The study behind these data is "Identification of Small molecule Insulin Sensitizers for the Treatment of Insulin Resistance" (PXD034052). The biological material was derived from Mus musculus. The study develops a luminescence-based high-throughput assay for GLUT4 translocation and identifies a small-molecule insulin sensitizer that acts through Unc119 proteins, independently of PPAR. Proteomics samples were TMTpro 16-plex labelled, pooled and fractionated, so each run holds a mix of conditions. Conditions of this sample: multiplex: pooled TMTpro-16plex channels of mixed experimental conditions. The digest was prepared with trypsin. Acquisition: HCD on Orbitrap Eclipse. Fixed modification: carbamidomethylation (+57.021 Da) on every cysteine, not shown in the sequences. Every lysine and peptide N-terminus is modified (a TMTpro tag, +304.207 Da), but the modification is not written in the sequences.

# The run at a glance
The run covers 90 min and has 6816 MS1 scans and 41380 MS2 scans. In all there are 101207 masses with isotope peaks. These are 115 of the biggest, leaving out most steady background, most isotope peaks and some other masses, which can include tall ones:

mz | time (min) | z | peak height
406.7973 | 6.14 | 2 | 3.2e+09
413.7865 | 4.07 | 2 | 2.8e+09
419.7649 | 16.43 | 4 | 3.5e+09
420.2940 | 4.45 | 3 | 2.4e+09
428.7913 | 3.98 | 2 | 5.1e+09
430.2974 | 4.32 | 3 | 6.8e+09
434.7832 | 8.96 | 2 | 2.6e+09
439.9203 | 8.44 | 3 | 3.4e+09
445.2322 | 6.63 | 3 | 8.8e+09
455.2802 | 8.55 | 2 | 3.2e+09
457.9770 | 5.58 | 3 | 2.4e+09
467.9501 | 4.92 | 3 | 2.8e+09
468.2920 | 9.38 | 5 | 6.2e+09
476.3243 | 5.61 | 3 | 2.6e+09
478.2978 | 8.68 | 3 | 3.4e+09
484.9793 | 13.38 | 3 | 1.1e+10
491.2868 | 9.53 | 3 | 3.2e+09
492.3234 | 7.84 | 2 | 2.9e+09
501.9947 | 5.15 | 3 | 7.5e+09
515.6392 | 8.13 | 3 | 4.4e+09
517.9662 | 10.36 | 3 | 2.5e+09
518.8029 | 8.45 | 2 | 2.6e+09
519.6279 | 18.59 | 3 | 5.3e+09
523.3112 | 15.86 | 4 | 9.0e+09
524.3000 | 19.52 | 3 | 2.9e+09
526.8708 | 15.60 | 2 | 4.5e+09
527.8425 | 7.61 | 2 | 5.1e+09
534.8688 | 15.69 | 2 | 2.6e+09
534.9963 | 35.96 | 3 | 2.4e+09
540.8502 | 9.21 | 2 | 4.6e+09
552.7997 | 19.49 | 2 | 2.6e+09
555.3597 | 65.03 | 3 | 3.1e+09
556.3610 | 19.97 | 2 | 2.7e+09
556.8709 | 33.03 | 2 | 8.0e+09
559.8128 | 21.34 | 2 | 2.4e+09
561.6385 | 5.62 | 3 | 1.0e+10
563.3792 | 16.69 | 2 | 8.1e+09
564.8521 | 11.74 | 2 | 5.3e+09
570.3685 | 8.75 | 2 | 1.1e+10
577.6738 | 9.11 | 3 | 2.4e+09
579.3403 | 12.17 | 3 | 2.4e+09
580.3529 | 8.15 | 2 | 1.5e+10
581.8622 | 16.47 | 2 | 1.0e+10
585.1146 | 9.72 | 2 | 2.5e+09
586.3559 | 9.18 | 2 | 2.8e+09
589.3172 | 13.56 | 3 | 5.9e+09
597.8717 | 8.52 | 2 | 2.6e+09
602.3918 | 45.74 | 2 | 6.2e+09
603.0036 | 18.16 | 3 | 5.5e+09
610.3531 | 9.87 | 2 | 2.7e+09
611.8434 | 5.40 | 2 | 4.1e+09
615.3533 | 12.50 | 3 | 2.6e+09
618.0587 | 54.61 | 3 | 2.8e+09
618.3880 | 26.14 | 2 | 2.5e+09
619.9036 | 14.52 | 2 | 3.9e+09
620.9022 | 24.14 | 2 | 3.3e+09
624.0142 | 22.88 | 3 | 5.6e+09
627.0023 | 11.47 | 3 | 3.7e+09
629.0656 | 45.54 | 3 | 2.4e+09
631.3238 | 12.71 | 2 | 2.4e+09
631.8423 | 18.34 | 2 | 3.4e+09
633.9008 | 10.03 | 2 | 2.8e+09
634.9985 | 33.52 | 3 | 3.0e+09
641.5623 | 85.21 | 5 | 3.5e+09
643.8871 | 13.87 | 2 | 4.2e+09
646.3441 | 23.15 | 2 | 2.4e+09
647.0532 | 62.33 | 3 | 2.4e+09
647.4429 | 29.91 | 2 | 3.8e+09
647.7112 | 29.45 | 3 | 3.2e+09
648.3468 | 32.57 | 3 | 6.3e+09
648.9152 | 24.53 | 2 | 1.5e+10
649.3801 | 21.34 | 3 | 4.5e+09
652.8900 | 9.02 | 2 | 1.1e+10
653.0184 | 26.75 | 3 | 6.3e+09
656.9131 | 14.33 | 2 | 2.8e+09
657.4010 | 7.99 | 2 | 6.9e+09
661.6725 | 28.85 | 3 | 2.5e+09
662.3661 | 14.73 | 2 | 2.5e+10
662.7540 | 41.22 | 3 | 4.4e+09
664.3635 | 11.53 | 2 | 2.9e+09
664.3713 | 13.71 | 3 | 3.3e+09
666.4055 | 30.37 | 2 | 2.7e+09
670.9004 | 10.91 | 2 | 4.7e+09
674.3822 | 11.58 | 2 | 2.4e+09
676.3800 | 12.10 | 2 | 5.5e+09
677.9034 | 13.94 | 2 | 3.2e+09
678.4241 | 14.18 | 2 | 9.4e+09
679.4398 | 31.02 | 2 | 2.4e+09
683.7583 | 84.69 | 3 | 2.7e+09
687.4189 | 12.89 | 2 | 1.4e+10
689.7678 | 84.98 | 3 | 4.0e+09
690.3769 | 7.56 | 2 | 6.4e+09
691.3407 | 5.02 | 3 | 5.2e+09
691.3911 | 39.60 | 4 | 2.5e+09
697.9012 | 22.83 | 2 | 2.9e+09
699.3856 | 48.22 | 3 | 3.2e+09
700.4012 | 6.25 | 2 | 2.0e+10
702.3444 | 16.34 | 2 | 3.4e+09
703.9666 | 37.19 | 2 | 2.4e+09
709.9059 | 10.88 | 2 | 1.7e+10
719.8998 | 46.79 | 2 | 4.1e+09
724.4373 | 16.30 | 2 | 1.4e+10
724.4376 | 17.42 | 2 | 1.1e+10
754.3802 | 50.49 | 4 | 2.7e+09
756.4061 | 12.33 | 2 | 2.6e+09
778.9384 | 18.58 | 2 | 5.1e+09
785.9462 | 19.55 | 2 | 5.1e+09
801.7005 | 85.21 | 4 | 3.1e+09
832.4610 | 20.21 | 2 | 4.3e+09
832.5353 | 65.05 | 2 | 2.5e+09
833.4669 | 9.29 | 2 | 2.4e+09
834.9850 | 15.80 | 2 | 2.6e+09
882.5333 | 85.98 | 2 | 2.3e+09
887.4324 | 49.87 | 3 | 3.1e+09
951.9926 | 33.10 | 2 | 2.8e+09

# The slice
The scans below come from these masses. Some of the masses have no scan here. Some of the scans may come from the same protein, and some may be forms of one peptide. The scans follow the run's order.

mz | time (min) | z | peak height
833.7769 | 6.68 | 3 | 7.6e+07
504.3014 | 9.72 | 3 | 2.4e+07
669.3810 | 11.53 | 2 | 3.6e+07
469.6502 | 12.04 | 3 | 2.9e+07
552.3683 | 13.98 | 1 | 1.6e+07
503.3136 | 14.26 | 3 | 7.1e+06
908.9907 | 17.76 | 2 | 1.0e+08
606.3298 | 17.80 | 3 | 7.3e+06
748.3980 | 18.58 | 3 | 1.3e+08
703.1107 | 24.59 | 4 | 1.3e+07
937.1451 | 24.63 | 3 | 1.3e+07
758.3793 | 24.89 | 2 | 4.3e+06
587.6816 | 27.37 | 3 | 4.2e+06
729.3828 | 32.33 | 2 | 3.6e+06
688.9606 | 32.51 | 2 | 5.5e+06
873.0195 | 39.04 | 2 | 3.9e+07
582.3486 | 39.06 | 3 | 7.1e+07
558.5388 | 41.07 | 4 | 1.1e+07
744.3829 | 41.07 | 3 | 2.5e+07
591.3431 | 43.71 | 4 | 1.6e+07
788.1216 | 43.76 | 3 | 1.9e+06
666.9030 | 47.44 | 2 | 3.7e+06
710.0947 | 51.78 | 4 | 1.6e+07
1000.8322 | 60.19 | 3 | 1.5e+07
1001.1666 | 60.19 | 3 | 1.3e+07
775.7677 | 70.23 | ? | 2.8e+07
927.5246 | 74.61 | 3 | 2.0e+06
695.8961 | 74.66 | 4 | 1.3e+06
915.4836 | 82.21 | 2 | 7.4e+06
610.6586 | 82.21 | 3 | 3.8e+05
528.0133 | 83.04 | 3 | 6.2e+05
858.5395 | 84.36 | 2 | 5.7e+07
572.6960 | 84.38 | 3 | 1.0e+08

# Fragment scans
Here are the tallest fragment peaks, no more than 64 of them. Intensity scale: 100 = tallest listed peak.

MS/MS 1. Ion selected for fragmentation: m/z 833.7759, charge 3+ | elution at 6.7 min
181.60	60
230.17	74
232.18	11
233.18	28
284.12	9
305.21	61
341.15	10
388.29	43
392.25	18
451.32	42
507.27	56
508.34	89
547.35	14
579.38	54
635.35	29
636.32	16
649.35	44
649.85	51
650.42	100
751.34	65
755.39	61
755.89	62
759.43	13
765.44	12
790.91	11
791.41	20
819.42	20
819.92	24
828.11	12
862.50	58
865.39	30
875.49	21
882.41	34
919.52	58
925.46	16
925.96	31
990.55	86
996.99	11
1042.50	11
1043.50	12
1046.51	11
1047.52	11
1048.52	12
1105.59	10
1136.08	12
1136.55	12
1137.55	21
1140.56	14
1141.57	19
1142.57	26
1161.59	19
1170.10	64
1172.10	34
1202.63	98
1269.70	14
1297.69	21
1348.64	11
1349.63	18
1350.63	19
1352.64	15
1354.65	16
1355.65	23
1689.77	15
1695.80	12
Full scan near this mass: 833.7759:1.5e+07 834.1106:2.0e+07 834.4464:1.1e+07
Ions assigned: y1 451.32; y2 508.34; y3 579.38; y4 650.42; y5 765.44; y6 862.50; y7 919.52; y8 990.55; y9 1105.59; y10 1202.63; b1 392.25; b2 507.27; b3 636.32; b4 751.34; b5 865.39; b6 1297.69; b6 2+ 649.35; b8 2+ 755.39; b9 2+ 790.91; b10 2+ 819.42; b12 2+ 925.46; a6 1269.70; parent-NH3 3+ 828.11; int. PDA 284.12; int. PDAG 341.15; int. NK 547.35; int. DNKP 759.43; intact tag 305.21; b6 2+ isotope 649.85; b8 2+ isotope 755.89; b9 2+ isotope 791.41; b10 2+ isotope 819.92; b12 2+ isotope 925.96
ID: SDEDNKPDAGPDAAGK
Confidence: 99%
Alternative assignments: none close

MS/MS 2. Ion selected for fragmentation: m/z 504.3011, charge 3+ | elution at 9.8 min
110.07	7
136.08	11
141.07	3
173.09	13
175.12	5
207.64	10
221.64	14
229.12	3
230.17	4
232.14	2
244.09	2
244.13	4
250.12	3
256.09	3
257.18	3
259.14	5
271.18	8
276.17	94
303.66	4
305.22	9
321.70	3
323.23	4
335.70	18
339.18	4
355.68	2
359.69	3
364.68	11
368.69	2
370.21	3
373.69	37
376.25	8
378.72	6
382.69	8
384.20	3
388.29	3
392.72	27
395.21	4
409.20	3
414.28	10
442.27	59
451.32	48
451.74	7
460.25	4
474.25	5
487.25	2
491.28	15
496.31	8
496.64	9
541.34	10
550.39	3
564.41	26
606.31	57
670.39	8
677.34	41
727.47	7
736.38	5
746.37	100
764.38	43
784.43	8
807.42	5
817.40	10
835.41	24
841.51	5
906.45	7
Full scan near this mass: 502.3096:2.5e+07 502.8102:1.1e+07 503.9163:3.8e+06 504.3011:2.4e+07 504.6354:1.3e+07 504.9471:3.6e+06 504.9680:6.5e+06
Ions assigned: y1 451.32; y2 564.41; y3 727.47; y4 841.51; b1 442.27; b1 2+ 221.64; b2 541.34; b2 2+ 271.18; b3 670.39; b3 2+ 335.70; b4 784.43; b4 2+ 392.72; b5 2+ 474.25; b4-NH3 2+ 384.20; a1 414.28; H immonium 110.07; Y immonium 136.08; intact tag 305.22
ID: HVENYLK
Confidence: 99%
Alternative assignments: none close

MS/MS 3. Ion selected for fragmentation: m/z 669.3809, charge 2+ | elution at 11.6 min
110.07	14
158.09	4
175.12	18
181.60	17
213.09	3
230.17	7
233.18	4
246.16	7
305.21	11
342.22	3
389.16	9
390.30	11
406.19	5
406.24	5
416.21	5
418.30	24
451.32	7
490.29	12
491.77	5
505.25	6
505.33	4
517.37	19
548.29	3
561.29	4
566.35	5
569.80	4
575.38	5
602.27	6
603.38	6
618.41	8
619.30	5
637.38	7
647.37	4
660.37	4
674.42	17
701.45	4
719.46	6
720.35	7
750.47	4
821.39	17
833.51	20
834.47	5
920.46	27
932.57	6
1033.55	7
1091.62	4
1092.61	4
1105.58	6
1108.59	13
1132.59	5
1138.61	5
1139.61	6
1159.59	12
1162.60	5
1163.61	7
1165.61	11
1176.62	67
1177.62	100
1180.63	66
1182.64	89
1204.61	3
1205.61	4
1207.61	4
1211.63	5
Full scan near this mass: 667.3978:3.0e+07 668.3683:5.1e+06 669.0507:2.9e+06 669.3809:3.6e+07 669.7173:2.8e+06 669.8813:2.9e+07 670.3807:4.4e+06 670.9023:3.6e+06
Ions assigned: y1 175.12; y2 246.16; y3 406.19; y4 505.25; y5 619.30; y6 720.35; y7 821.39; y8 920.46; b1 418.30; b2 517.37; b3 618.41; b4 719.46; b5 833.51; b6 932.57; y1-NH3 158.09; y3-NH3 389.16; y5-NH3 602.27; b4-H2O 701.45; a1 390.30; parent-H2O 2+ 660.37; int. VTTN 416.21; intact tag 305.21
ID: LVTTNVCAR
Confidence: 99%
Alternative assignments: none close

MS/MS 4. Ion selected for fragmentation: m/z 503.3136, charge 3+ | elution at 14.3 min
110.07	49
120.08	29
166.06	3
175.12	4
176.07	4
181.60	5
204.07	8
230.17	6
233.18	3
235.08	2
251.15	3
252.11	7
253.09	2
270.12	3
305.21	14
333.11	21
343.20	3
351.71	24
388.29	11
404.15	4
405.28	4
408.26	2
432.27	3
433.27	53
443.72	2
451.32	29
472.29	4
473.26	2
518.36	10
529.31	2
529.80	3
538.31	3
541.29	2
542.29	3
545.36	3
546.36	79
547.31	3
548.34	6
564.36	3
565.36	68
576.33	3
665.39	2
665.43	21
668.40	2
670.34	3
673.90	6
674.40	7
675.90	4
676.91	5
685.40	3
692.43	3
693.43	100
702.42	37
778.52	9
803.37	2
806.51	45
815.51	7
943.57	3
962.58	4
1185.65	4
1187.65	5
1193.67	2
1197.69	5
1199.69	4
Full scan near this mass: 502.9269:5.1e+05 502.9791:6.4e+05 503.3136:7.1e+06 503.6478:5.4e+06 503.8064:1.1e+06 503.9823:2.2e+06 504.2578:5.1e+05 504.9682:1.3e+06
Ions assigned: y1 451.32; y2 565.36; y3 702.42; y3 2+ 351.71; y4 815.51; y4 2+ 408.26; y5 962.58; b1 433.27; b2 546.36; b3 693.43; b4 806.51; b5 943.57; b5 2+ 472.29; b6 2+ 529.31; y2-NH3 548.34; y3-NH3 685.40; y3-NH3 2+ 343.20; a1 405.28; a2 518.36; a3 665.43; a4 778.52; int. IH 251.15; int. HN 252.11; H immonium 110.07; F immonium 120.08; intact tag 305.21
ID: QLFIHNK
Confidence: 99%
Alternative assignments: none close

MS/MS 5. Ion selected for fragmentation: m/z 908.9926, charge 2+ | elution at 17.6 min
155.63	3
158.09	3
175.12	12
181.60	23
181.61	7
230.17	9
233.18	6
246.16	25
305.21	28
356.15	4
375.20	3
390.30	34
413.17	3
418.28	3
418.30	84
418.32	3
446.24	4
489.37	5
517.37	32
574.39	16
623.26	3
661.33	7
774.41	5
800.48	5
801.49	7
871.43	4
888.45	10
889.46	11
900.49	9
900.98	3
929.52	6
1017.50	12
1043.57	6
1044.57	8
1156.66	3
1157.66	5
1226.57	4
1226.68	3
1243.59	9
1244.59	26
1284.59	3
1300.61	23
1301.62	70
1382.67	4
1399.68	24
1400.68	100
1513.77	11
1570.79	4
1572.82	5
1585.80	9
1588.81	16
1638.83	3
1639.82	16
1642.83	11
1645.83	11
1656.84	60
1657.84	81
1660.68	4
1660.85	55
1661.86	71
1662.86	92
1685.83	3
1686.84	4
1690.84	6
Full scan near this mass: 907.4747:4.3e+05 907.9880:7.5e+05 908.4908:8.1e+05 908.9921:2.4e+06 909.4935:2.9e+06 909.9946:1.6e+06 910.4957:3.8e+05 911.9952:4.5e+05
Ions assigned: y1 175.12; y2 246.16; y3 375.20; y4 446.24; y6 661.33; y7 774.41; y8 888.45; y9 1017.50; y11 1243.59; y12 1300.61; y13 1399.68; b1 418.30; b2 517.37; b3 574.39; b5 800.48; b6 929.52; b7 1043.57; b8 1156.66; y1-NH3 158.09; y8-NH3 871.43; y11-NH3 1226.57; a1 390.30; a2 489.37; int. PEE 356.15; int. GPEE 413.17; intact tag 305.21; b7 isotope 1044.57
ID: IVGPEENLSQAEAR
Confidence: 99%
Alternative assignments: none close

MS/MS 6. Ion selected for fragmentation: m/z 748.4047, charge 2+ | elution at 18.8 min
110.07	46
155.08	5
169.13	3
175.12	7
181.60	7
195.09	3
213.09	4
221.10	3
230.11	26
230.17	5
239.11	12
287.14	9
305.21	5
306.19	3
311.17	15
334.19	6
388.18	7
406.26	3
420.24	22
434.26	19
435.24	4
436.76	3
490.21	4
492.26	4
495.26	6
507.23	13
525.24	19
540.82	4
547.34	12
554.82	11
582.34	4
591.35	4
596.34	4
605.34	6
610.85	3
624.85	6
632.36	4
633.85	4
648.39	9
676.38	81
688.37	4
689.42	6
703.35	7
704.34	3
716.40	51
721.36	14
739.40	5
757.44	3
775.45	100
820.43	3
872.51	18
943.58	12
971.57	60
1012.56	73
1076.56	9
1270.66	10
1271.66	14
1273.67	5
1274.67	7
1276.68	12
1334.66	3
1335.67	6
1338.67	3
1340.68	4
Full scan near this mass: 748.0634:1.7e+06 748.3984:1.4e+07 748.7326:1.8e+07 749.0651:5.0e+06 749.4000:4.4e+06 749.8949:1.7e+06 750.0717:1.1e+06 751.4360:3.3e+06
Ions assigned: y2 230.11; y3 287.14; y4 388.18; y5 525.24; y7 721.36; y8 820.43; b1 434.26; b2 547.34; b3 676.38; b4 775.45; b5 872.51; b6 971.57; b7 2+ 554.82; b8 2+ 605.34; b9 2+ 633.85; y2-NH3 213.09; y5-H2O 507.23; y7-H2O 703.35; y7-NH3 704.34; b4-H2O 757.44; b8-H2O 2+ 596.34; b9-H2O 2+ 624.85; a1 406.26; a3 648.39; a6 943.58; parent-H2O 2+ 739.40; int. GP 155.08; int. HT-H2O 221.10; int. HT 239.11; int. PVH 334.19; int. PVHT 435.24; int. PVHTG 492.26; H immonium 110.07; intact tag 305.21
ID: ELEVPVHTGPN
Confidence: 90%
Alternative assignments: none close

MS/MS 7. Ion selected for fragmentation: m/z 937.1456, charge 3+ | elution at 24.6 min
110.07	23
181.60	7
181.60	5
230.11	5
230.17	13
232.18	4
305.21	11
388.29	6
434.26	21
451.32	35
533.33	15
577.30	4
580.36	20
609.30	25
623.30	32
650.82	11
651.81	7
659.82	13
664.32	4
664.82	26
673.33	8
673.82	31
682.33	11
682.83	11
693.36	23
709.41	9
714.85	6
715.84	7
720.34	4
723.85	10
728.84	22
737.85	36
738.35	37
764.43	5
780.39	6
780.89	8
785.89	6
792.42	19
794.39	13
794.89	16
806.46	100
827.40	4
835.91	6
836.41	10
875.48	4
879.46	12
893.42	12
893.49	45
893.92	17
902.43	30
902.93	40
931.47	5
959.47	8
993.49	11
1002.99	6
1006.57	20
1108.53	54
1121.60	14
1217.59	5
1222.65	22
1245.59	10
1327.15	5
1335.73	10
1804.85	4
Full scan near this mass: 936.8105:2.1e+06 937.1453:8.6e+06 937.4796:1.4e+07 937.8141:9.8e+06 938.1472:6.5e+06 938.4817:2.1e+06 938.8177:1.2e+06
Ions assigned: y1 451.32; y2 580.36; y3 709.41; y4 806.46; y5 893.49; y6 1006.57; y7 1121.60; y8 1222.65; y9 1335.73; b1 434.26; b2 533.33; b3 693.36; b4 792.42; b5 879.46; b7 993.49; b8 1108.53; b9 1245.59; b9 2+ 623.30; b10 2+ 673.82; b11 2+ 737.85; b12 2+ 794.39; b14 2+ 902.43; y5-H2O 875.48; b10-H2O 2+ 664.82; b11-H2O 2+ 728.84; b13-H2O 2+ 835.91; b14-H2O 2+ 893.42; a4 764.43; a9 1217.59; parent-NH3 3+ 931.47; int. TQ 230.11; H immonium 110.07; intact tag 305.21; b11 2+ isotope 738.35; b12 2+ isotope 794.89; b13-H2O 2+ isotope 836.41; b14-H2O 2+ isotope 893.92; b14 2+ isotope 902.93
ID: EVCVSGGDHTQLTDLSPEEK
Confidence: 99%
Alternative assignments: none close

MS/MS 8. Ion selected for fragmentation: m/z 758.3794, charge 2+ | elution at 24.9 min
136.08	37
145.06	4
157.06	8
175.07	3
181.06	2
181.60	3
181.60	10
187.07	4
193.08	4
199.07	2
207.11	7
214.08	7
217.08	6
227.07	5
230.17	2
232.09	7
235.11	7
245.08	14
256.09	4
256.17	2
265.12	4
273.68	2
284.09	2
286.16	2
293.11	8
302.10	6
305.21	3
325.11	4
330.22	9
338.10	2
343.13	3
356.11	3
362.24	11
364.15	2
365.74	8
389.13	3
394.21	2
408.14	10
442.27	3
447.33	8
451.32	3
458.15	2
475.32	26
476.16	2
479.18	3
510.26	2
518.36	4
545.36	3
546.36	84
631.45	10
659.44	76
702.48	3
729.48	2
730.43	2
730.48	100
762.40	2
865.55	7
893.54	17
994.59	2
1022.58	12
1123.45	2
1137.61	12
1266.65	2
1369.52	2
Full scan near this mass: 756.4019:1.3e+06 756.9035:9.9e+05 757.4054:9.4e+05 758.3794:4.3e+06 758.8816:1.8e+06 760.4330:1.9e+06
Ions assigned: y2 193.08; b1 362.24; b2 475.32; b3 546.36; b4 659.44; b5 730.48; b6 893.54; b7 1022.58; b8 1137.61; b9 1266.65; y2-H2O 175.07; y3-H2O 232.09; y5-H2O 476.16; a2 447.33; a3 518.36; a4 631.45; a5 702.48; a6 865.55; a7 994.59; int. GS 145.06; int. EG 187.07; int. AY-CO 207.11; int. ED-CO 217.08; int. ED-H2O 227.07; int. AY 235.11; int. ED 245.08; int. AIA 256.17; int. YE-CO 265.12; int. DEG-H2O 284.09; int. YE 293.11; int. DEG 302.10; int. AYE 364.15; int. DEGS 389.13; int. YED 408.14; int. AYED 479.18; Y immonium 136.08; intact tag 305.21
ID: GIAIAYEDEGSS
Confidence: 99%
Alternative assignments: none close

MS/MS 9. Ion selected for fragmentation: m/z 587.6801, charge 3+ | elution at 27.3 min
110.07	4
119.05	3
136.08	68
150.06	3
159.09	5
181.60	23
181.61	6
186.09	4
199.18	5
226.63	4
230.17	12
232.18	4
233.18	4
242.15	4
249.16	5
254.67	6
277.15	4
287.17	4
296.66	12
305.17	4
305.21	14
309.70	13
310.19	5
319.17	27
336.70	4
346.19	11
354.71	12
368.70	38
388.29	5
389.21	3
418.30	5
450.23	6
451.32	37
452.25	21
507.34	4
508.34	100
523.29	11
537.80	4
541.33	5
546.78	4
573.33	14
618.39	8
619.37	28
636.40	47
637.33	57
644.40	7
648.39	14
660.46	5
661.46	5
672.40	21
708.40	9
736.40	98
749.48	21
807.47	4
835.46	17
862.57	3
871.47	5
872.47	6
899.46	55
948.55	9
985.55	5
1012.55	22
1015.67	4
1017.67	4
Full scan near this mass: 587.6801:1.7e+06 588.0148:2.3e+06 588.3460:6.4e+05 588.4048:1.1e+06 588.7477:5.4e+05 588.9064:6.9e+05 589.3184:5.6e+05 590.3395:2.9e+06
Ions assigned: y1 451.32; y2 508.34; y2 2+ 254.67; y3 636.40; y4 749.48; y5 862.57; b1 452.25; b2 523.29; b3 637.33; b4 736.40; b5 899.46; b6 1012.55; y3-H2O 618.39; y3-NH3 619.37; y3-NH3 2+ 310.19; b3-CH4SO 573.33; b4-CH4SO 672.40; b5-CH4SO 835.46; b6-CH4SO 948.55; a4 708.40; a5 871.47; int. AN 186.09; int. IQ 242.15; int. YL-CO 249.16; int. YL 277.15; Y immonium 136.08; intact tag 305.21; a5 isotope 872.47
ID: M(ox)ANVYLIQGK
Confidence: 99%
Alternative assignments: none close

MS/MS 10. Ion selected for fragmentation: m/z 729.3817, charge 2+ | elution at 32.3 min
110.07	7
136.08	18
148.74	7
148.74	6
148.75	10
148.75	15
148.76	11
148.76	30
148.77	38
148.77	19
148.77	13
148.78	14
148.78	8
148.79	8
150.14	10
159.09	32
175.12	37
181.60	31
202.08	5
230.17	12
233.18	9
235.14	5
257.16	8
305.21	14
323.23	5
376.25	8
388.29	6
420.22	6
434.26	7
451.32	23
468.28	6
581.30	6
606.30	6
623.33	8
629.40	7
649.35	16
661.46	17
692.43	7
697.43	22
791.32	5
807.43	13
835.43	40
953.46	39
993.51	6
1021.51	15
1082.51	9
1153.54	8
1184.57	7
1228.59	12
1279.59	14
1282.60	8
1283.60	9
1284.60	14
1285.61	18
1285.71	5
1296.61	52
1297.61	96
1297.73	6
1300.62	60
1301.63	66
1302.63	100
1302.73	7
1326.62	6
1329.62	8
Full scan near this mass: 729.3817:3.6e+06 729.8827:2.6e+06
Ions assigned: y1 175.12; y4 623.33; y7 953.46; y8 1082.51; b1 376.25; b4 649.35; b5 835.43; b6 1021.51; b7 1184.57; y2-NH3 257.16; y3-NH3 420.22; y4-NH3 606.30; a5 807.43; a6 993.51; Y immonium 136.08; W immonium 159.09; intact tag 305.21
ID: AESGWWYVR
Confidence: 99%
Alternative assignments: none close

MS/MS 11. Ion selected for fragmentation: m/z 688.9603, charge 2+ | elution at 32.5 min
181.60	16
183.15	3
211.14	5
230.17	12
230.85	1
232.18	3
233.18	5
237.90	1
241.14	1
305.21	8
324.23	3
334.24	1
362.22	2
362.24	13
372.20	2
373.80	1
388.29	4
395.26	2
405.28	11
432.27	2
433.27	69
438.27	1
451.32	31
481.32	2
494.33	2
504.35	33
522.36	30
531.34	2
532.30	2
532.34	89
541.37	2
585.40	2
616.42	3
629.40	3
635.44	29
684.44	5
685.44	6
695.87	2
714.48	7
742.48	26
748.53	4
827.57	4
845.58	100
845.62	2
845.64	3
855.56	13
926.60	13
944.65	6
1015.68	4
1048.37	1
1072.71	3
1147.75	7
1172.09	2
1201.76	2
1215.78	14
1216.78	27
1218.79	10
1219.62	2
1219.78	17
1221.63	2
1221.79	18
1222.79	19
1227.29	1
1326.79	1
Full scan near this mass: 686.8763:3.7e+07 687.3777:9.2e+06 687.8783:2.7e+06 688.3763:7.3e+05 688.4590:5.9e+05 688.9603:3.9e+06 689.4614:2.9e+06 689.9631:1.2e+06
Ions assigned: y1 451.32; y2 522.36; y3 635.44; y4 748.53; y5 845.58; y6 944.65; y7 1015.68; b1 362.24; b2 433.27; b3 532.34; b4 629.40; b5 742.48; b6 855.56; b7 926.60; a1 334.24; a2 405.28; a3 504.35; a5 714.48; a6 827.57; int. PI-CO 183.15; int. PI 211.14; int. PIL 324.23; int. PILA 395.26; intact tag 305.21
ID: GAVPILAK
Confidence: 99%
Alternative assignments: none close

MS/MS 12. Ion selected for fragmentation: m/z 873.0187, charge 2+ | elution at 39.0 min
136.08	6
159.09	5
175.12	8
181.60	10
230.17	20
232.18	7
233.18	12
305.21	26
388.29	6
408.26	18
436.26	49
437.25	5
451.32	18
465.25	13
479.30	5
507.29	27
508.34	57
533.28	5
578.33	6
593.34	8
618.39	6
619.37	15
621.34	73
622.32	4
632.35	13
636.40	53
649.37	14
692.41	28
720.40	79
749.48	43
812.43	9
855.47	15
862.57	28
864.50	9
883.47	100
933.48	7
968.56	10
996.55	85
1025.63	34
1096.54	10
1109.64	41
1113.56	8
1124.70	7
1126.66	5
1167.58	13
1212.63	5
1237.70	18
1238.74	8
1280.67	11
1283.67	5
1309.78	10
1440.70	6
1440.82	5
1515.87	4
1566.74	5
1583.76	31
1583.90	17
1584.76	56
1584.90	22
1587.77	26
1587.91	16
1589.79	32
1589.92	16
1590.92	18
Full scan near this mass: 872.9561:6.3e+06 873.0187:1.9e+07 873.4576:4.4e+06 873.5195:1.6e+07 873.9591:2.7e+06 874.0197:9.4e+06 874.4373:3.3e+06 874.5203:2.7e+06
Against scan 9, this peptide measures about 16.00 Da lighter. Recurring here: that scan's y1, y2, y3, y4 and y5. Moved by the same mass: scan 9's b1 to 436.26, b2 to 507.29, b3 to 621.34, b4 to 720.40, b5 to 883.47.
Ions assigned: y1 451.32; y2 508.34; y3 636.40; y4 749.48; y5 862.57; y6 1025.63; y7 1124.70; y8 1238.74; y9 1309.78; b1 436.26; b2 507.29; b3 621.34; b4 720.40; b5 883.47; b6 996.55; b7 1109.64; b8 1237.70; y3-H2O 618.39; y3-NH3 619.37; a1 408.26; a2 479.30; a3 593.34; a4 692.41; a5 855.47; a6 968.56; parent-NH3 2+ 864.50; Y immonium 136.08; intact tag 305.21
ID: MANVYLIQGK
Confidence: 99%
Alternative assignments: none close

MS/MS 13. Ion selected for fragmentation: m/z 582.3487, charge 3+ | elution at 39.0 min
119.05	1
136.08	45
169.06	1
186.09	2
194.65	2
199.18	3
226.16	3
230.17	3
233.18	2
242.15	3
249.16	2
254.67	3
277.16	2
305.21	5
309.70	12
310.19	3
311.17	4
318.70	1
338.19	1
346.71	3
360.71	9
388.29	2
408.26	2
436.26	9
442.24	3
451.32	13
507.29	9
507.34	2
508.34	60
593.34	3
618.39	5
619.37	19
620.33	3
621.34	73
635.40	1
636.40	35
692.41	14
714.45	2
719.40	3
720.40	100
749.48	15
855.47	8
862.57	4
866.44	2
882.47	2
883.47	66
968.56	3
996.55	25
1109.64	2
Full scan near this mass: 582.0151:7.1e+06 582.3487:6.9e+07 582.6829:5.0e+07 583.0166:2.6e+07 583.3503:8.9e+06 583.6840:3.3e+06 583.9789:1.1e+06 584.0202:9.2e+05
The same neutral mass as scan 12, in a different charge state and at about the same time. Shared peaks include scan 12's b5, b6, b7, y1, y2, y3, y4 and y5.
Ions assigned: y1 451.32; y1 2+ 226.16; y2 508.34; y2 2+ 254.67; y3 636.40; y3 2+ 318.70; y4 749.48; y5 862.57; b1 436.26; b2 507.29; b3 621.34; b4 720.40; b5 883.47; b6 996.55; b7 1109.64; y3-H2O 618.39; y3-NH3 619.37; y3-NH3 2+ 310.19; b5-NH3 866.44; a1 408.26; a3 593.34; a4 692.41; a5 855.47; a6 968.56; int. AN 186.09; int. IQ 242.15; int. YL-CO 249.16; int. YL 277.16; Y immonium 136.08; intact tag 305.21
ID: MANVYLIQGK
Confidence: 99%
Alternative assignments: none close

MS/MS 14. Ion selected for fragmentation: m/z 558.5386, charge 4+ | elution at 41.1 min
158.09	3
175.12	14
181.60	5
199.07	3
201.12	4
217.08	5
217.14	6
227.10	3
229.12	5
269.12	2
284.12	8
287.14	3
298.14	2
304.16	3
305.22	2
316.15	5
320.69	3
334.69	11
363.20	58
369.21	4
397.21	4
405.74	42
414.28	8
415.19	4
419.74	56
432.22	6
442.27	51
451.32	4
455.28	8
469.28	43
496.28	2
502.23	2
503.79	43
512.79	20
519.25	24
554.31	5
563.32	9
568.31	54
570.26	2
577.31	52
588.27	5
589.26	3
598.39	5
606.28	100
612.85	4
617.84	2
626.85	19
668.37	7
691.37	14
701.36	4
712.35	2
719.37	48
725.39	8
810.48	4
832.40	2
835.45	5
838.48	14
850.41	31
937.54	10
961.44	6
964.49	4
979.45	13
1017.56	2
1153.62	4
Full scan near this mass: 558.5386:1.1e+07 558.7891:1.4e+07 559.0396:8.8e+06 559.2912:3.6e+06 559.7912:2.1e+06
Ions assigned: y1 175.12; y2 304.16; y3 432.22; y4 519.25; y5 606.28; y6 719.37; y7 850.41; y8 979.45; b1 442.27; b3 668.37; b3 2+ 334.69; b4 725.39; b4 2+ 363.20; b5 838.48; b5 2+ 419.74; b6 937.54; b6 2+ 469.28; b7 2+ 512.79; b8 1153.62; b8 2+ 577.31; b9 2+ 626.85; b10 2+ 691.37; b15 2+ 964.49; y1-NH3 158.09; y2-NH3 287.14; y3-NH3 415.19; y4-NH3 502.23; y5-H2O 588.27; y5-NH3 589.26; y6-H2O 701.36; y7-H2O 832.40; y8-H2O 961.44; b7-H2O 2+ 503.79; b8-H2O 2+ 568.31; b9-H2O 2+ 617.84; a1 414.28; a5 810.48; int. SE-H2O 199.07; int. LS 201.12; int. SE 217.08; int. PE 227.10; int. EV 229.12; int. PEG 284.12; int. VSE-H2O 298.14; int. VSE 316.15; int. PEGI 397.21; int. PEGIV 496.28; intact tag 305.22
ID: HPEGIVSEVEMLSSQER
Confidence: 99%
Alternative assignments: none close

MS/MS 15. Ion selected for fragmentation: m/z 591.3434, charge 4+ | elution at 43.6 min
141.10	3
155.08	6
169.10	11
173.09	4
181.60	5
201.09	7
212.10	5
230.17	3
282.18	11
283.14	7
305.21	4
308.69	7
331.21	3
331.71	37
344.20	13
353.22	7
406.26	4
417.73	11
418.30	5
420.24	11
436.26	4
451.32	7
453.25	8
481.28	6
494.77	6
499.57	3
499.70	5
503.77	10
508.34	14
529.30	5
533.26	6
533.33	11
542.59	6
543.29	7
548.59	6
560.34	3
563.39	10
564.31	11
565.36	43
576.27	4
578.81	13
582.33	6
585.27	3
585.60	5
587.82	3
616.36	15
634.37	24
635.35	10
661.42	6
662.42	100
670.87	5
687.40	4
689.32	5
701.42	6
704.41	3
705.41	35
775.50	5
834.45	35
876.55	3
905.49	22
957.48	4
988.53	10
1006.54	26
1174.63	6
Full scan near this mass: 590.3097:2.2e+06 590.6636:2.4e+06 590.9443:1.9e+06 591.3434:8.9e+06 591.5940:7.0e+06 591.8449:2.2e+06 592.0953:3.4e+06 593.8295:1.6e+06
Ions assigned: y1 451.32; y2 508.34; y3 565.36; y4 662.42; y4 2+ 331.71; y5 775.50; y6 876.55; b1 420.24; b2 533.33; b3 634.37; b4 705.41; b5 834.45; b6 905.49; b7 1006.54; b9 1174.63; b3-H2O 616.36; b4-H2O 687.40; b7-H2O 988.53; int. PA-CO 141.10; int. PG 155.08; int. PA 169.10; int. TA 173.09; int. AE 201.09; int. PGG 212.10; int. PAL 282.18; int. PALA 353.22; int. PALAQ 481.28; int. PALAQT 582.33; intact tag 305.21
ID: DITAEATPALAQTLPGGK
Confidence: 99%
Alternative assignments: none close

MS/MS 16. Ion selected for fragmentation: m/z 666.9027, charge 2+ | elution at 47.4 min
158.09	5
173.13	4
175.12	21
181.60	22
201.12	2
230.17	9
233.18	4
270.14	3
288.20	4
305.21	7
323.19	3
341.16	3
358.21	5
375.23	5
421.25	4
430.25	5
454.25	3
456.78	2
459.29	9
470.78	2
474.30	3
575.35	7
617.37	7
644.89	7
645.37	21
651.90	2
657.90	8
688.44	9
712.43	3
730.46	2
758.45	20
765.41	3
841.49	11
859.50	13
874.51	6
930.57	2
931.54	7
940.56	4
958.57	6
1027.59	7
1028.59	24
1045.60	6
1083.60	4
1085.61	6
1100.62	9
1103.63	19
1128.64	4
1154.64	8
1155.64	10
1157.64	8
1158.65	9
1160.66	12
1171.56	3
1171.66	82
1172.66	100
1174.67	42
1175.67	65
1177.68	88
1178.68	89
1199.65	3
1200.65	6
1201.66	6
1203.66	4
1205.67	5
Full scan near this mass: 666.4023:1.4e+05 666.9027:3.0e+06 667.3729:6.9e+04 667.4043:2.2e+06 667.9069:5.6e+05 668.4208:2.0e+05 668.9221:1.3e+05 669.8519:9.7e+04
Ions assigned: y1 175.12; y2 288.20; y3 375.23; y4 474.30; y5 575.35; y6 688.44; y7 874.51; y8 931.54; b2 459.29; b3 645.37; b4 758.45; b5 859.50; b6 958.57; b7 1045.60; y1-NH3 158.09; y3-NH3 358.21; b5-H2O 841.49; b6-H2O 940.56; b7-H2O 1027.59; a3 617.37; a4 730.46; a6 930.57; parent-H2O 2+ 657.90; intact tag 305.21
ID: PGWLTVSLR
Confidence: 99%
Alternative assignments: none close

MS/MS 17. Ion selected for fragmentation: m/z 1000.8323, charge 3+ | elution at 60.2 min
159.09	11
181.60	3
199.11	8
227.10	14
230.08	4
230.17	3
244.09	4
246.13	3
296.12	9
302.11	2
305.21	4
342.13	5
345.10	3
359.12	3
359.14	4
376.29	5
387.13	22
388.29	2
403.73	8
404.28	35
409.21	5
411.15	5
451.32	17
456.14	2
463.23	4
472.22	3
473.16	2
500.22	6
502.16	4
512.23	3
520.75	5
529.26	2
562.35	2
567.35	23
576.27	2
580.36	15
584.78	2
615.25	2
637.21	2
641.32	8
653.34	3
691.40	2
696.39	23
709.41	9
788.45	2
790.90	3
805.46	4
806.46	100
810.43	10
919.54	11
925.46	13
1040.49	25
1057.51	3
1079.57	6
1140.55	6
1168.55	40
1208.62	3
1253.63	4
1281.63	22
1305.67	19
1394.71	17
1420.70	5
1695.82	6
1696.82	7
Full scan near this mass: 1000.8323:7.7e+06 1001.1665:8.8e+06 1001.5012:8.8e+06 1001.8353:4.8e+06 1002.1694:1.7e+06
Ions assigned: y1 451.32; y2 580.36; y3 709.41; y4 806.46; y4 2+ 403.73; y5 919.54; y6 1079.57; y7 1208.62; y8 1305.67; y8 2+ 653.34; y9 1420.70; b1 404.28; b2 567.35; b3 696.39; b4 810.43; b5 925.46; b6 1040.49; b7 1168.55; b8 1281.63; b9 1394.71; b11 1695.82; y2-H2O 562.35; y3-H2O 691.40; y4-H2O 788.45; a1 376.29; a7 1140.55; a8 1253.63; int. PE-CO 199.11; int. PE 227.10; int. ND 230.08; int. EN 244.09; int. WD 302.11; int. DPE 342.13; int. NDD 345.10; int. END 359.12; int. PEC 387.13; int. NDDQ 473.16; int. PECL 500.22; int. DPEC 502.16; W immonium 159.09; intact tag 305.21; b11 isotope 1696.82
ID: VYENDDQLLWDPECLPEEK
Confidence: 99%
Alternative assignments: none close

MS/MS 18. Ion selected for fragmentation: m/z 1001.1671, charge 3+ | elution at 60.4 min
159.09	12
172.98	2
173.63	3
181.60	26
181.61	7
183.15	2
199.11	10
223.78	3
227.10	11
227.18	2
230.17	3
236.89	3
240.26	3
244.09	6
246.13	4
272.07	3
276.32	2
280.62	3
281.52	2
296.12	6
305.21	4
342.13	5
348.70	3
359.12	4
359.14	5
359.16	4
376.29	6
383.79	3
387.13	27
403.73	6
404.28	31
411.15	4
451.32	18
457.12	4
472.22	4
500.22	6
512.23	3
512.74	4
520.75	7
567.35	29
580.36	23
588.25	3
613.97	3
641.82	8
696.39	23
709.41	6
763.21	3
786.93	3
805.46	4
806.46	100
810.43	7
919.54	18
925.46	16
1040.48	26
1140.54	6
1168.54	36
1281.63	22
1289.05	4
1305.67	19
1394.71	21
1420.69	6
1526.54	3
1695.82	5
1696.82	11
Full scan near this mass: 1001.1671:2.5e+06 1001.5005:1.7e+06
Ions assigned: y1 451.32; y2 580.36; y3 709.41; y4 806.46; y4 2+ 403.73; y5 919.54; y8 1305.67; y9 1420.69; b1 404.28; b2 567.35; b3 696.39; b4 810.43; b5 925.46; b6 1040.48; b7 1168.54; b8 1281.63; b9 1394.71; b11 1695.82; a1 376.29; a7 1140.54; int. PE-CO 199.11; int. PE 227.10; int. LL 227.18; int. EN 244.09; int. DPE 342.13; int. END 359.12; int. PEC 387.13; int. PECL 500.22; W immonium 159.09; intact tag 305.21; b11 isotope 1696.82
ID: VYENDDQLLWDPECLPEEK picked at isotope +1
Confidence: 99%
Alternative assignments: none close

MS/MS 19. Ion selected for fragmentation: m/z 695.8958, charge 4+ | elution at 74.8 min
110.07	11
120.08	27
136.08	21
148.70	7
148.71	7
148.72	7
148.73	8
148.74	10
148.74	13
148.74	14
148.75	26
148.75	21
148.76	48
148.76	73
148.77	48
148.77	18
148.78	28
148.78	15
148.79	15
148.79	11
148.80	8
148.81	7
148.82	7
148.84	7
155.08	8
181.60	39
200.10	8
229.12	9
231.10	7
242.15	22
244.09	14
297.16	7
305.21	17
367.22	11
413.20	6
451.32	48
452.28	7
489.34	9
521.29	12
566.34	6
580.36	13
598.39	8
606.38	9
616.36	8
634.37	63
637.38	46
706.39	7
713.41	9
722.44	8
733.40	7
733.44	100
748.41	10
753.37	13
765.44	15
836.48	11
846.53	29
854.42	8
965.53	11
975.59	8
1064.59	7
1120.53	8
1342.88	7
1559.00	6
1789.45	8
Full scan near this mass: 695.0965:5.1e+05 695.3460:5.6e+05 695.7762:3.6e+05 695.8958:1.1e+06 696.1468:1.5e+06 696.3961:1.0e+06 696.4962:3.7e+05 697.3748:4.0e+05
Ions assigned: y1 451.32; y2 580.36; y3 637.38; y4 765.44; y5 836.48; y6 965.53; y7 1064.59; b2 521.29; b3 634.37; b4 733.44; b5 846.53; y4-NH3 748.41; b3-H2O 616.36; a3 606.38; intact tag 305.21
ID: ESLVLQVSVLTDQVEAQGEK
Confidence: 99%
Alternative assignments: none close

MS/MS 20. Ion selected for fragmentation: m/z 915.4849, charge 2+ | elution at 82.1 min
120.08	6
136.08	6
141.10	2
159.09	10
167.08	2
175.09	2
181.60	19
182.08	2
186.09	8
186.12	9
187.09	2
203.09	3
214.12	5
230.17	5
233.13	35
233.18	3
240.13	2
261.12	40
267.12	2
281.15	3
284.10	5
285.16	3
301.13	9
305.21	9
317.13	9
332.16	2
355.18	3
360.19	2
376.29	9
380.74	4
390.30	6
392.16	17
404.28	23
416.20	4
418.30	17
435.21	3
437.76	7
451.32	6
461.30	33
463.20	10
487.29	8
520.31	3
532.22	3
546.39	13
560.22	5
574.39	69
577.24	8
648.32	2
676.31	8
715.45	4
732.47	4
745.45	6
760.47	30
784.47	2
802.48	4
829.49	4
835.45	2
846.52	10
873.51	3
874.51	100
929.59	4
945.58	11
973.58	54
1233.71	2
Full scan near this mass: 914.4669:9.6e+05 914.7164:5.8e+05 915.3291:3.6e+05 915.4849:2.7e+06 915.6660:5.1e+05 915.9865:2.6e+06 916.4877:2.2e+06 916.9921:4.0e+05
Ions assigned: y1 182.08; y2 281.15; b1 404.28; b2 461.30; b3 574.39; b4 760.47; b5 874.51; b6 973.58; b8 1233.71; a1 376.29; a3 546.39; a4 732.47; a5 846.52; a6 945.58; int. MA-CO 175.09; int. AN 186.09; int. NV-CO 186.12; int. MA 203.09; int. NV 214.12; int. PY-CO 233.13; int. PY 261.12; int. ANV 285.16; int. WN 301.13; int. MAN 317.13; int. VPY 360.19; int. PYM 392.16; int. MANV 416.20; int. PYMA 463.20; int. PYMAN 577.24; int. PYMANV 676.31; Y immonium 136.08; W immonium 159.09; intact tag 305.21
ID: VGIWNVPYMANVY
Confidence: 99%
Alternative assignments: none close

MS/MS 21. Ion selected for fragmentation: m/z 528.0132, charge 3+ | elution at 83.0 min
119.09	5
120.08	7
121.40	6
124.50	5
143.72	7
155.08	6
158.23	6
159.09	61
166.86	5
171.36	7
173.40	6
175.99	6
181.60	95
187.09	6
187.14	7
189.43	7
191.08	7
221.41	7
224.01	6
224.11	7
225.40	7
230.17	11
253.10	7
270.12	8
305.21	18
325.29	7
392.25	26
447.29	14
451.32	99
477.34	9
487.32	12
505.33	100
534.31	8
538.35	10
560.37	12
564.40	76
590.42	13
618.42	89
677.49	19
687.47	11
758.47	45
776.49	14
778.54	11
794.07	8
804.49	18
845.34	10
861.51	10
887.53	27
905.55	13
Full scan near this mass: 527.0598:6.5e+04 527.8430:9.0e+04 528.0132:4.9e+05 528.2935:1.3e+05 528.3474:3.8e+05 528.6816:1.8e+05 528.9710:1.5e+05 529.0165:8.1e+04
Ions assigned: y1 451.32; y2 564.40; y3 677.49; y4 778.54; b1 392.25; b2 505.33; b3 618.42; b4 804.49; b5 905.55; b2-H2O 487.32; b5-H2O 887.53; a2 477.34; a3 590.42; W immonium 159.09; intact tag 305.21
ID: SLIWTLLK
Confidence: 99%
Alternative assignments: none close

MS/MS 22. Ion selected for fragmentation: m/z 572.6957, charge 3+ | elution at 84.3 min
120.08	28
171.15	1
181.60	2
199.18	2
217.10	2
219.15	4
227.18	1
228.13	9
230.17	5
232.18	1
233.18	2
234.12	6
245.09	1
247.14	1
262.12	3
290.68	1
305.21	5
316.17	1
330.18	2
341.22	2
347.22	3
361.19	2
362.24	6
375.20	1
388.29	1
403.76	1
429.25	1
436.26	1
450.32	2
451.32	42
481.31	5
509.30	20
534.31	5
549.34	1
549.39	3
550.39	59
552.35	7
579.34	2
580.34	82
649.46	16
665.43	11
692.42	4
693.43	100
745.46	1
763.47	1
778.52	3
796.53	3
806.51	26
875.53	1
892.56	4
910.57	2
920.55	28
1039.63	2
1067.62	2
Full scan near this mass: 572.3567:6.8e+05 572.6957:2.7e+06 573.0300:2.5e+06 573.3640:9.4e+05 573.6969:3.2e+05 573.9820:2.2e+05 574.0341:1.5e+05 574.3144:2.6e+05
Ions assigned: y1 451.32; y2 550.39; y3 649.46; y4 796.53; y5 910.57; b1 362.24; b2 509.30; b3 580.34; b4 693.43; b5 806.51; b6 920.55; b7 1067.62; y4-H2O 778.52; a2 481.31; a3 552.35; a4 665.43; a6 892.56; a7 1039.63; int. LL-CO 199.18; int. FV-CO 219.15; int. LL 227.18; int. LN 228.13; int. NF-CO 234.12; int. FV 247.14; int. NF 262.12; int. LLN 341.22; int. NFV 361.19; int. LNF 375.20; F immonium 120.08; intact tag 305.21
ID: GFALLNFVVK
Confidence: 99%
Alternative assignments: none close

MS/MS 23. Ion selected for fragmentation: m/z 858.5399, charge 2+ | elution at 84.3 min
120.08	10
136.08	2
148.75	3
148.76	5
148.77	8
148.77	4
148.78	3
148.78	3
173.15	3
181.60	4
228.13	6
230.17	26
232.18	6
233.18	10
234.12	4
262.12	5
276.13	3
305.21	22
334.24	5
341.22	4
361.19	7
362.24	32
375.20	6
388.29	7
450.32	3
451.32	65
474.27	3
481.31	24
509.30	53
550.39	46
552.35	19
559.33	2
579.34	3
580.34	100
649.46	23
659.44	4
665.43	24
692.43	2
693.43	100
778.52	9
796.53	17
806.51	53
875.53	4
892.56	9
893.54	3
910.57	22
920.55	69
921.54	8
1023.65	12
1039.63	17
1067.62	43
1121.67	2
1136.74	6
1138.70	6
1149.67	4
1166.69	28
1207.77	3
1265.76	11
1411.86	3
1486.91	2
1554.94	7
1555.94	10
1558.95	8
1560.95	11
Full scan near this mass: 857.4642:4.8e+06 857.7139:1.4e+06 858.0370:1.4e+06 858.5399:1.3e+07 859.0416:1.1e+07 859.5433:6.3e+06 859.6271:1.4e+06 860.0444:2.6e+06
Same neutral mass as scan 22, at another charge and at about the same time. The peaks in common include scan 22's b5, b6, b7, y1, y2, y3, y4 and y5.
Ions assigned: y1 451.32; y2 550.39; y3 649.46; y4 796.53; y5 910.57; y6 1023.65; y7 1136.74; y8 1207.77; b1 362.24; b2 509.30; b3 580.34; b4 693.43; b5 806.51; b6 920.55; b7 1067.62; b8 1166.69; b9 1265.76; y4-H2O 778.52; y5-NH3 893.54; b8-NH3 1149.67; a1 334.24; a2 481.31; a3 552.35; a4 665.43; a6 892.56; a7 1039.63; a8 1138.70; int. LN 228.13; int. NF-CO 234.12; int. NF 262.12; int. LLN 341.22; int. NFV 361.19; int. LNF 375.20; int. LNFV 474.27; F immonium 120.08; intact tag 305.21
ID: GFALLNFVVK
Confidence: 99%
Alternative assignments: none close

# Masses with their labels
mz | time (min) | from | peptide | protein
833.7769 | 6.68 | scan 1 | SDEDNKPDAGPDAAGK | Akap12
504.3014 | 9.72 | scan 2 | HVENYLK | Dhcr24
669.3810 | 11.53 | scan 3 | LVTTNVCAR | Ddx19a
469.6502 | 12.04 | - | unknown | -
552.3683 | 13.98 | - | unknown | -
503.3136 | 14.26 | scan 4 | QLFIHNK | Plod2
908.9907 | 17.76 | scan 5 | IVGPEENLSQAEAR | Plod2
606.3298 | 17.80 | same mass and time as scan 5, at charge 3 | IVGPEENLSQAEAR | Plod2
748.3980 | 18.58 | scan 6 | ELEVPVHTGPN | Akap12
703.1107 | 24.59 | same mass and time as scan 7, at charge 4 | EVCVSGGDHTQLTDLSPEEK | Akap12
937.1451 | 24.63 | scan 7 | EVCVSGGDHTQLTDLSPEEK | Akap12
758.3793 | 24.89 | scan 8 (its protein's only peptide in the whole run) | GIAIAYEDEGSS | Dph2 (rests on one peptide)
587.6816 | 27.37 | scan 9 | M(ox)ANVYLIQGK | Plod2
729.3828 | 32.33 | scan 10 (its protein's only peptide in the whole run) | AESGWWYVR | Sh3pxd2a (rests on one peptide)
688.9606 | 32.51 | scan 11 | GAVPILAK | Akap12
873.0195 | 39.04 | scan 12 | MANVYLIQGK | Plod2
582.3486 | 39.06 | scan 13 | MANVYLIQGK | Plod2
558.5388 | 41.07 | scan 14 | HPEGIVSEVEMLSSQER | Akap12
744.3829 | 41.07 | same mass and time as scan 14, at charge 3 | HPEGIVSEVEMLSSQER | Akap12
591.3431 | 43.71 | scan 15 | DITAEATPALAQTLPGGK | Akap12
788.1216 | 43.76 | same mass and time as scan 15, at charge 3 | DITAEATPALAQTLPGGK | Akap12
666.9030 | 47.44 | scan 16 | PGWLTVSLR | Dhcr24
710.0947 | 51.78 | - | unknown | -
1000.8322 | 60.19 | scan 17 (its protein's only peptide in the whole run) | VYENDDQLLWDPECLPEEK | Mier1 (rests on one peptide)
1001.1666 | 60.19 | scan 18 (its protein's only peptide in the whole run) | VYENDDQLLWDPECLPEEK picked at isotope +1 | Mier1 (rests on one peptide)
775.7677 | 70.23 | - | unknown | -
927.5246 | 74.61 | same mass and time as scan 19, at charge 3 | ESLVLQVSVLTDQVEAQGEK | Ppfibp1
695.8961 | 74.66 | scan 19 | ESLVLQVSVLTDQVEAQGEK | Ppfibp1
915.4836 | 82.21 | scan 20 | VGIWNVPYMANVY | Plod2
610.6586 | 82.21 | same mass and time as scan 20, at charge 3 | VGIWNVPYMANVY | Plod2
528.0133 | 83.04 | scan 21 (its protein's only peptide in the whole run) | SLIWTLLK | Osbpl8 (rests on one peptide)
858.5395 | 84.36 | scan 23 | GFALLNFVVK | Plod2
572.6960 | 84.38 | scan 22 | GFALLNFVVK | Plod2

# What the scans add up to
- Scans 1, 6, 7, 11, 14 and 15: 6 peptides of A-kinase anchor protein 12 (Akap12, Q9WTQ5). These scans cover residues 452-471, 476-492, 920-937, 1219-1226, 1251-1261 and 1469-1484 of its 1684 residues.
- Scans 2 and 16: 2 peptides of Delta(24)-sterol reductase (Dhcr24, Q8VCH6). These scans cover residues 95-103 and 307-313 of its 516 residues.
- Scans 4, 5, 9, 12, 13, 20, 22 and 23: 5 peptides of Procollagen-lysine,2-oxoglutarate 5-dioxygenase 2 (Plod2, Q9R0B9). These scans cover residues 329-335, 359-372, 453-470 and 645-654 of its 737 residues.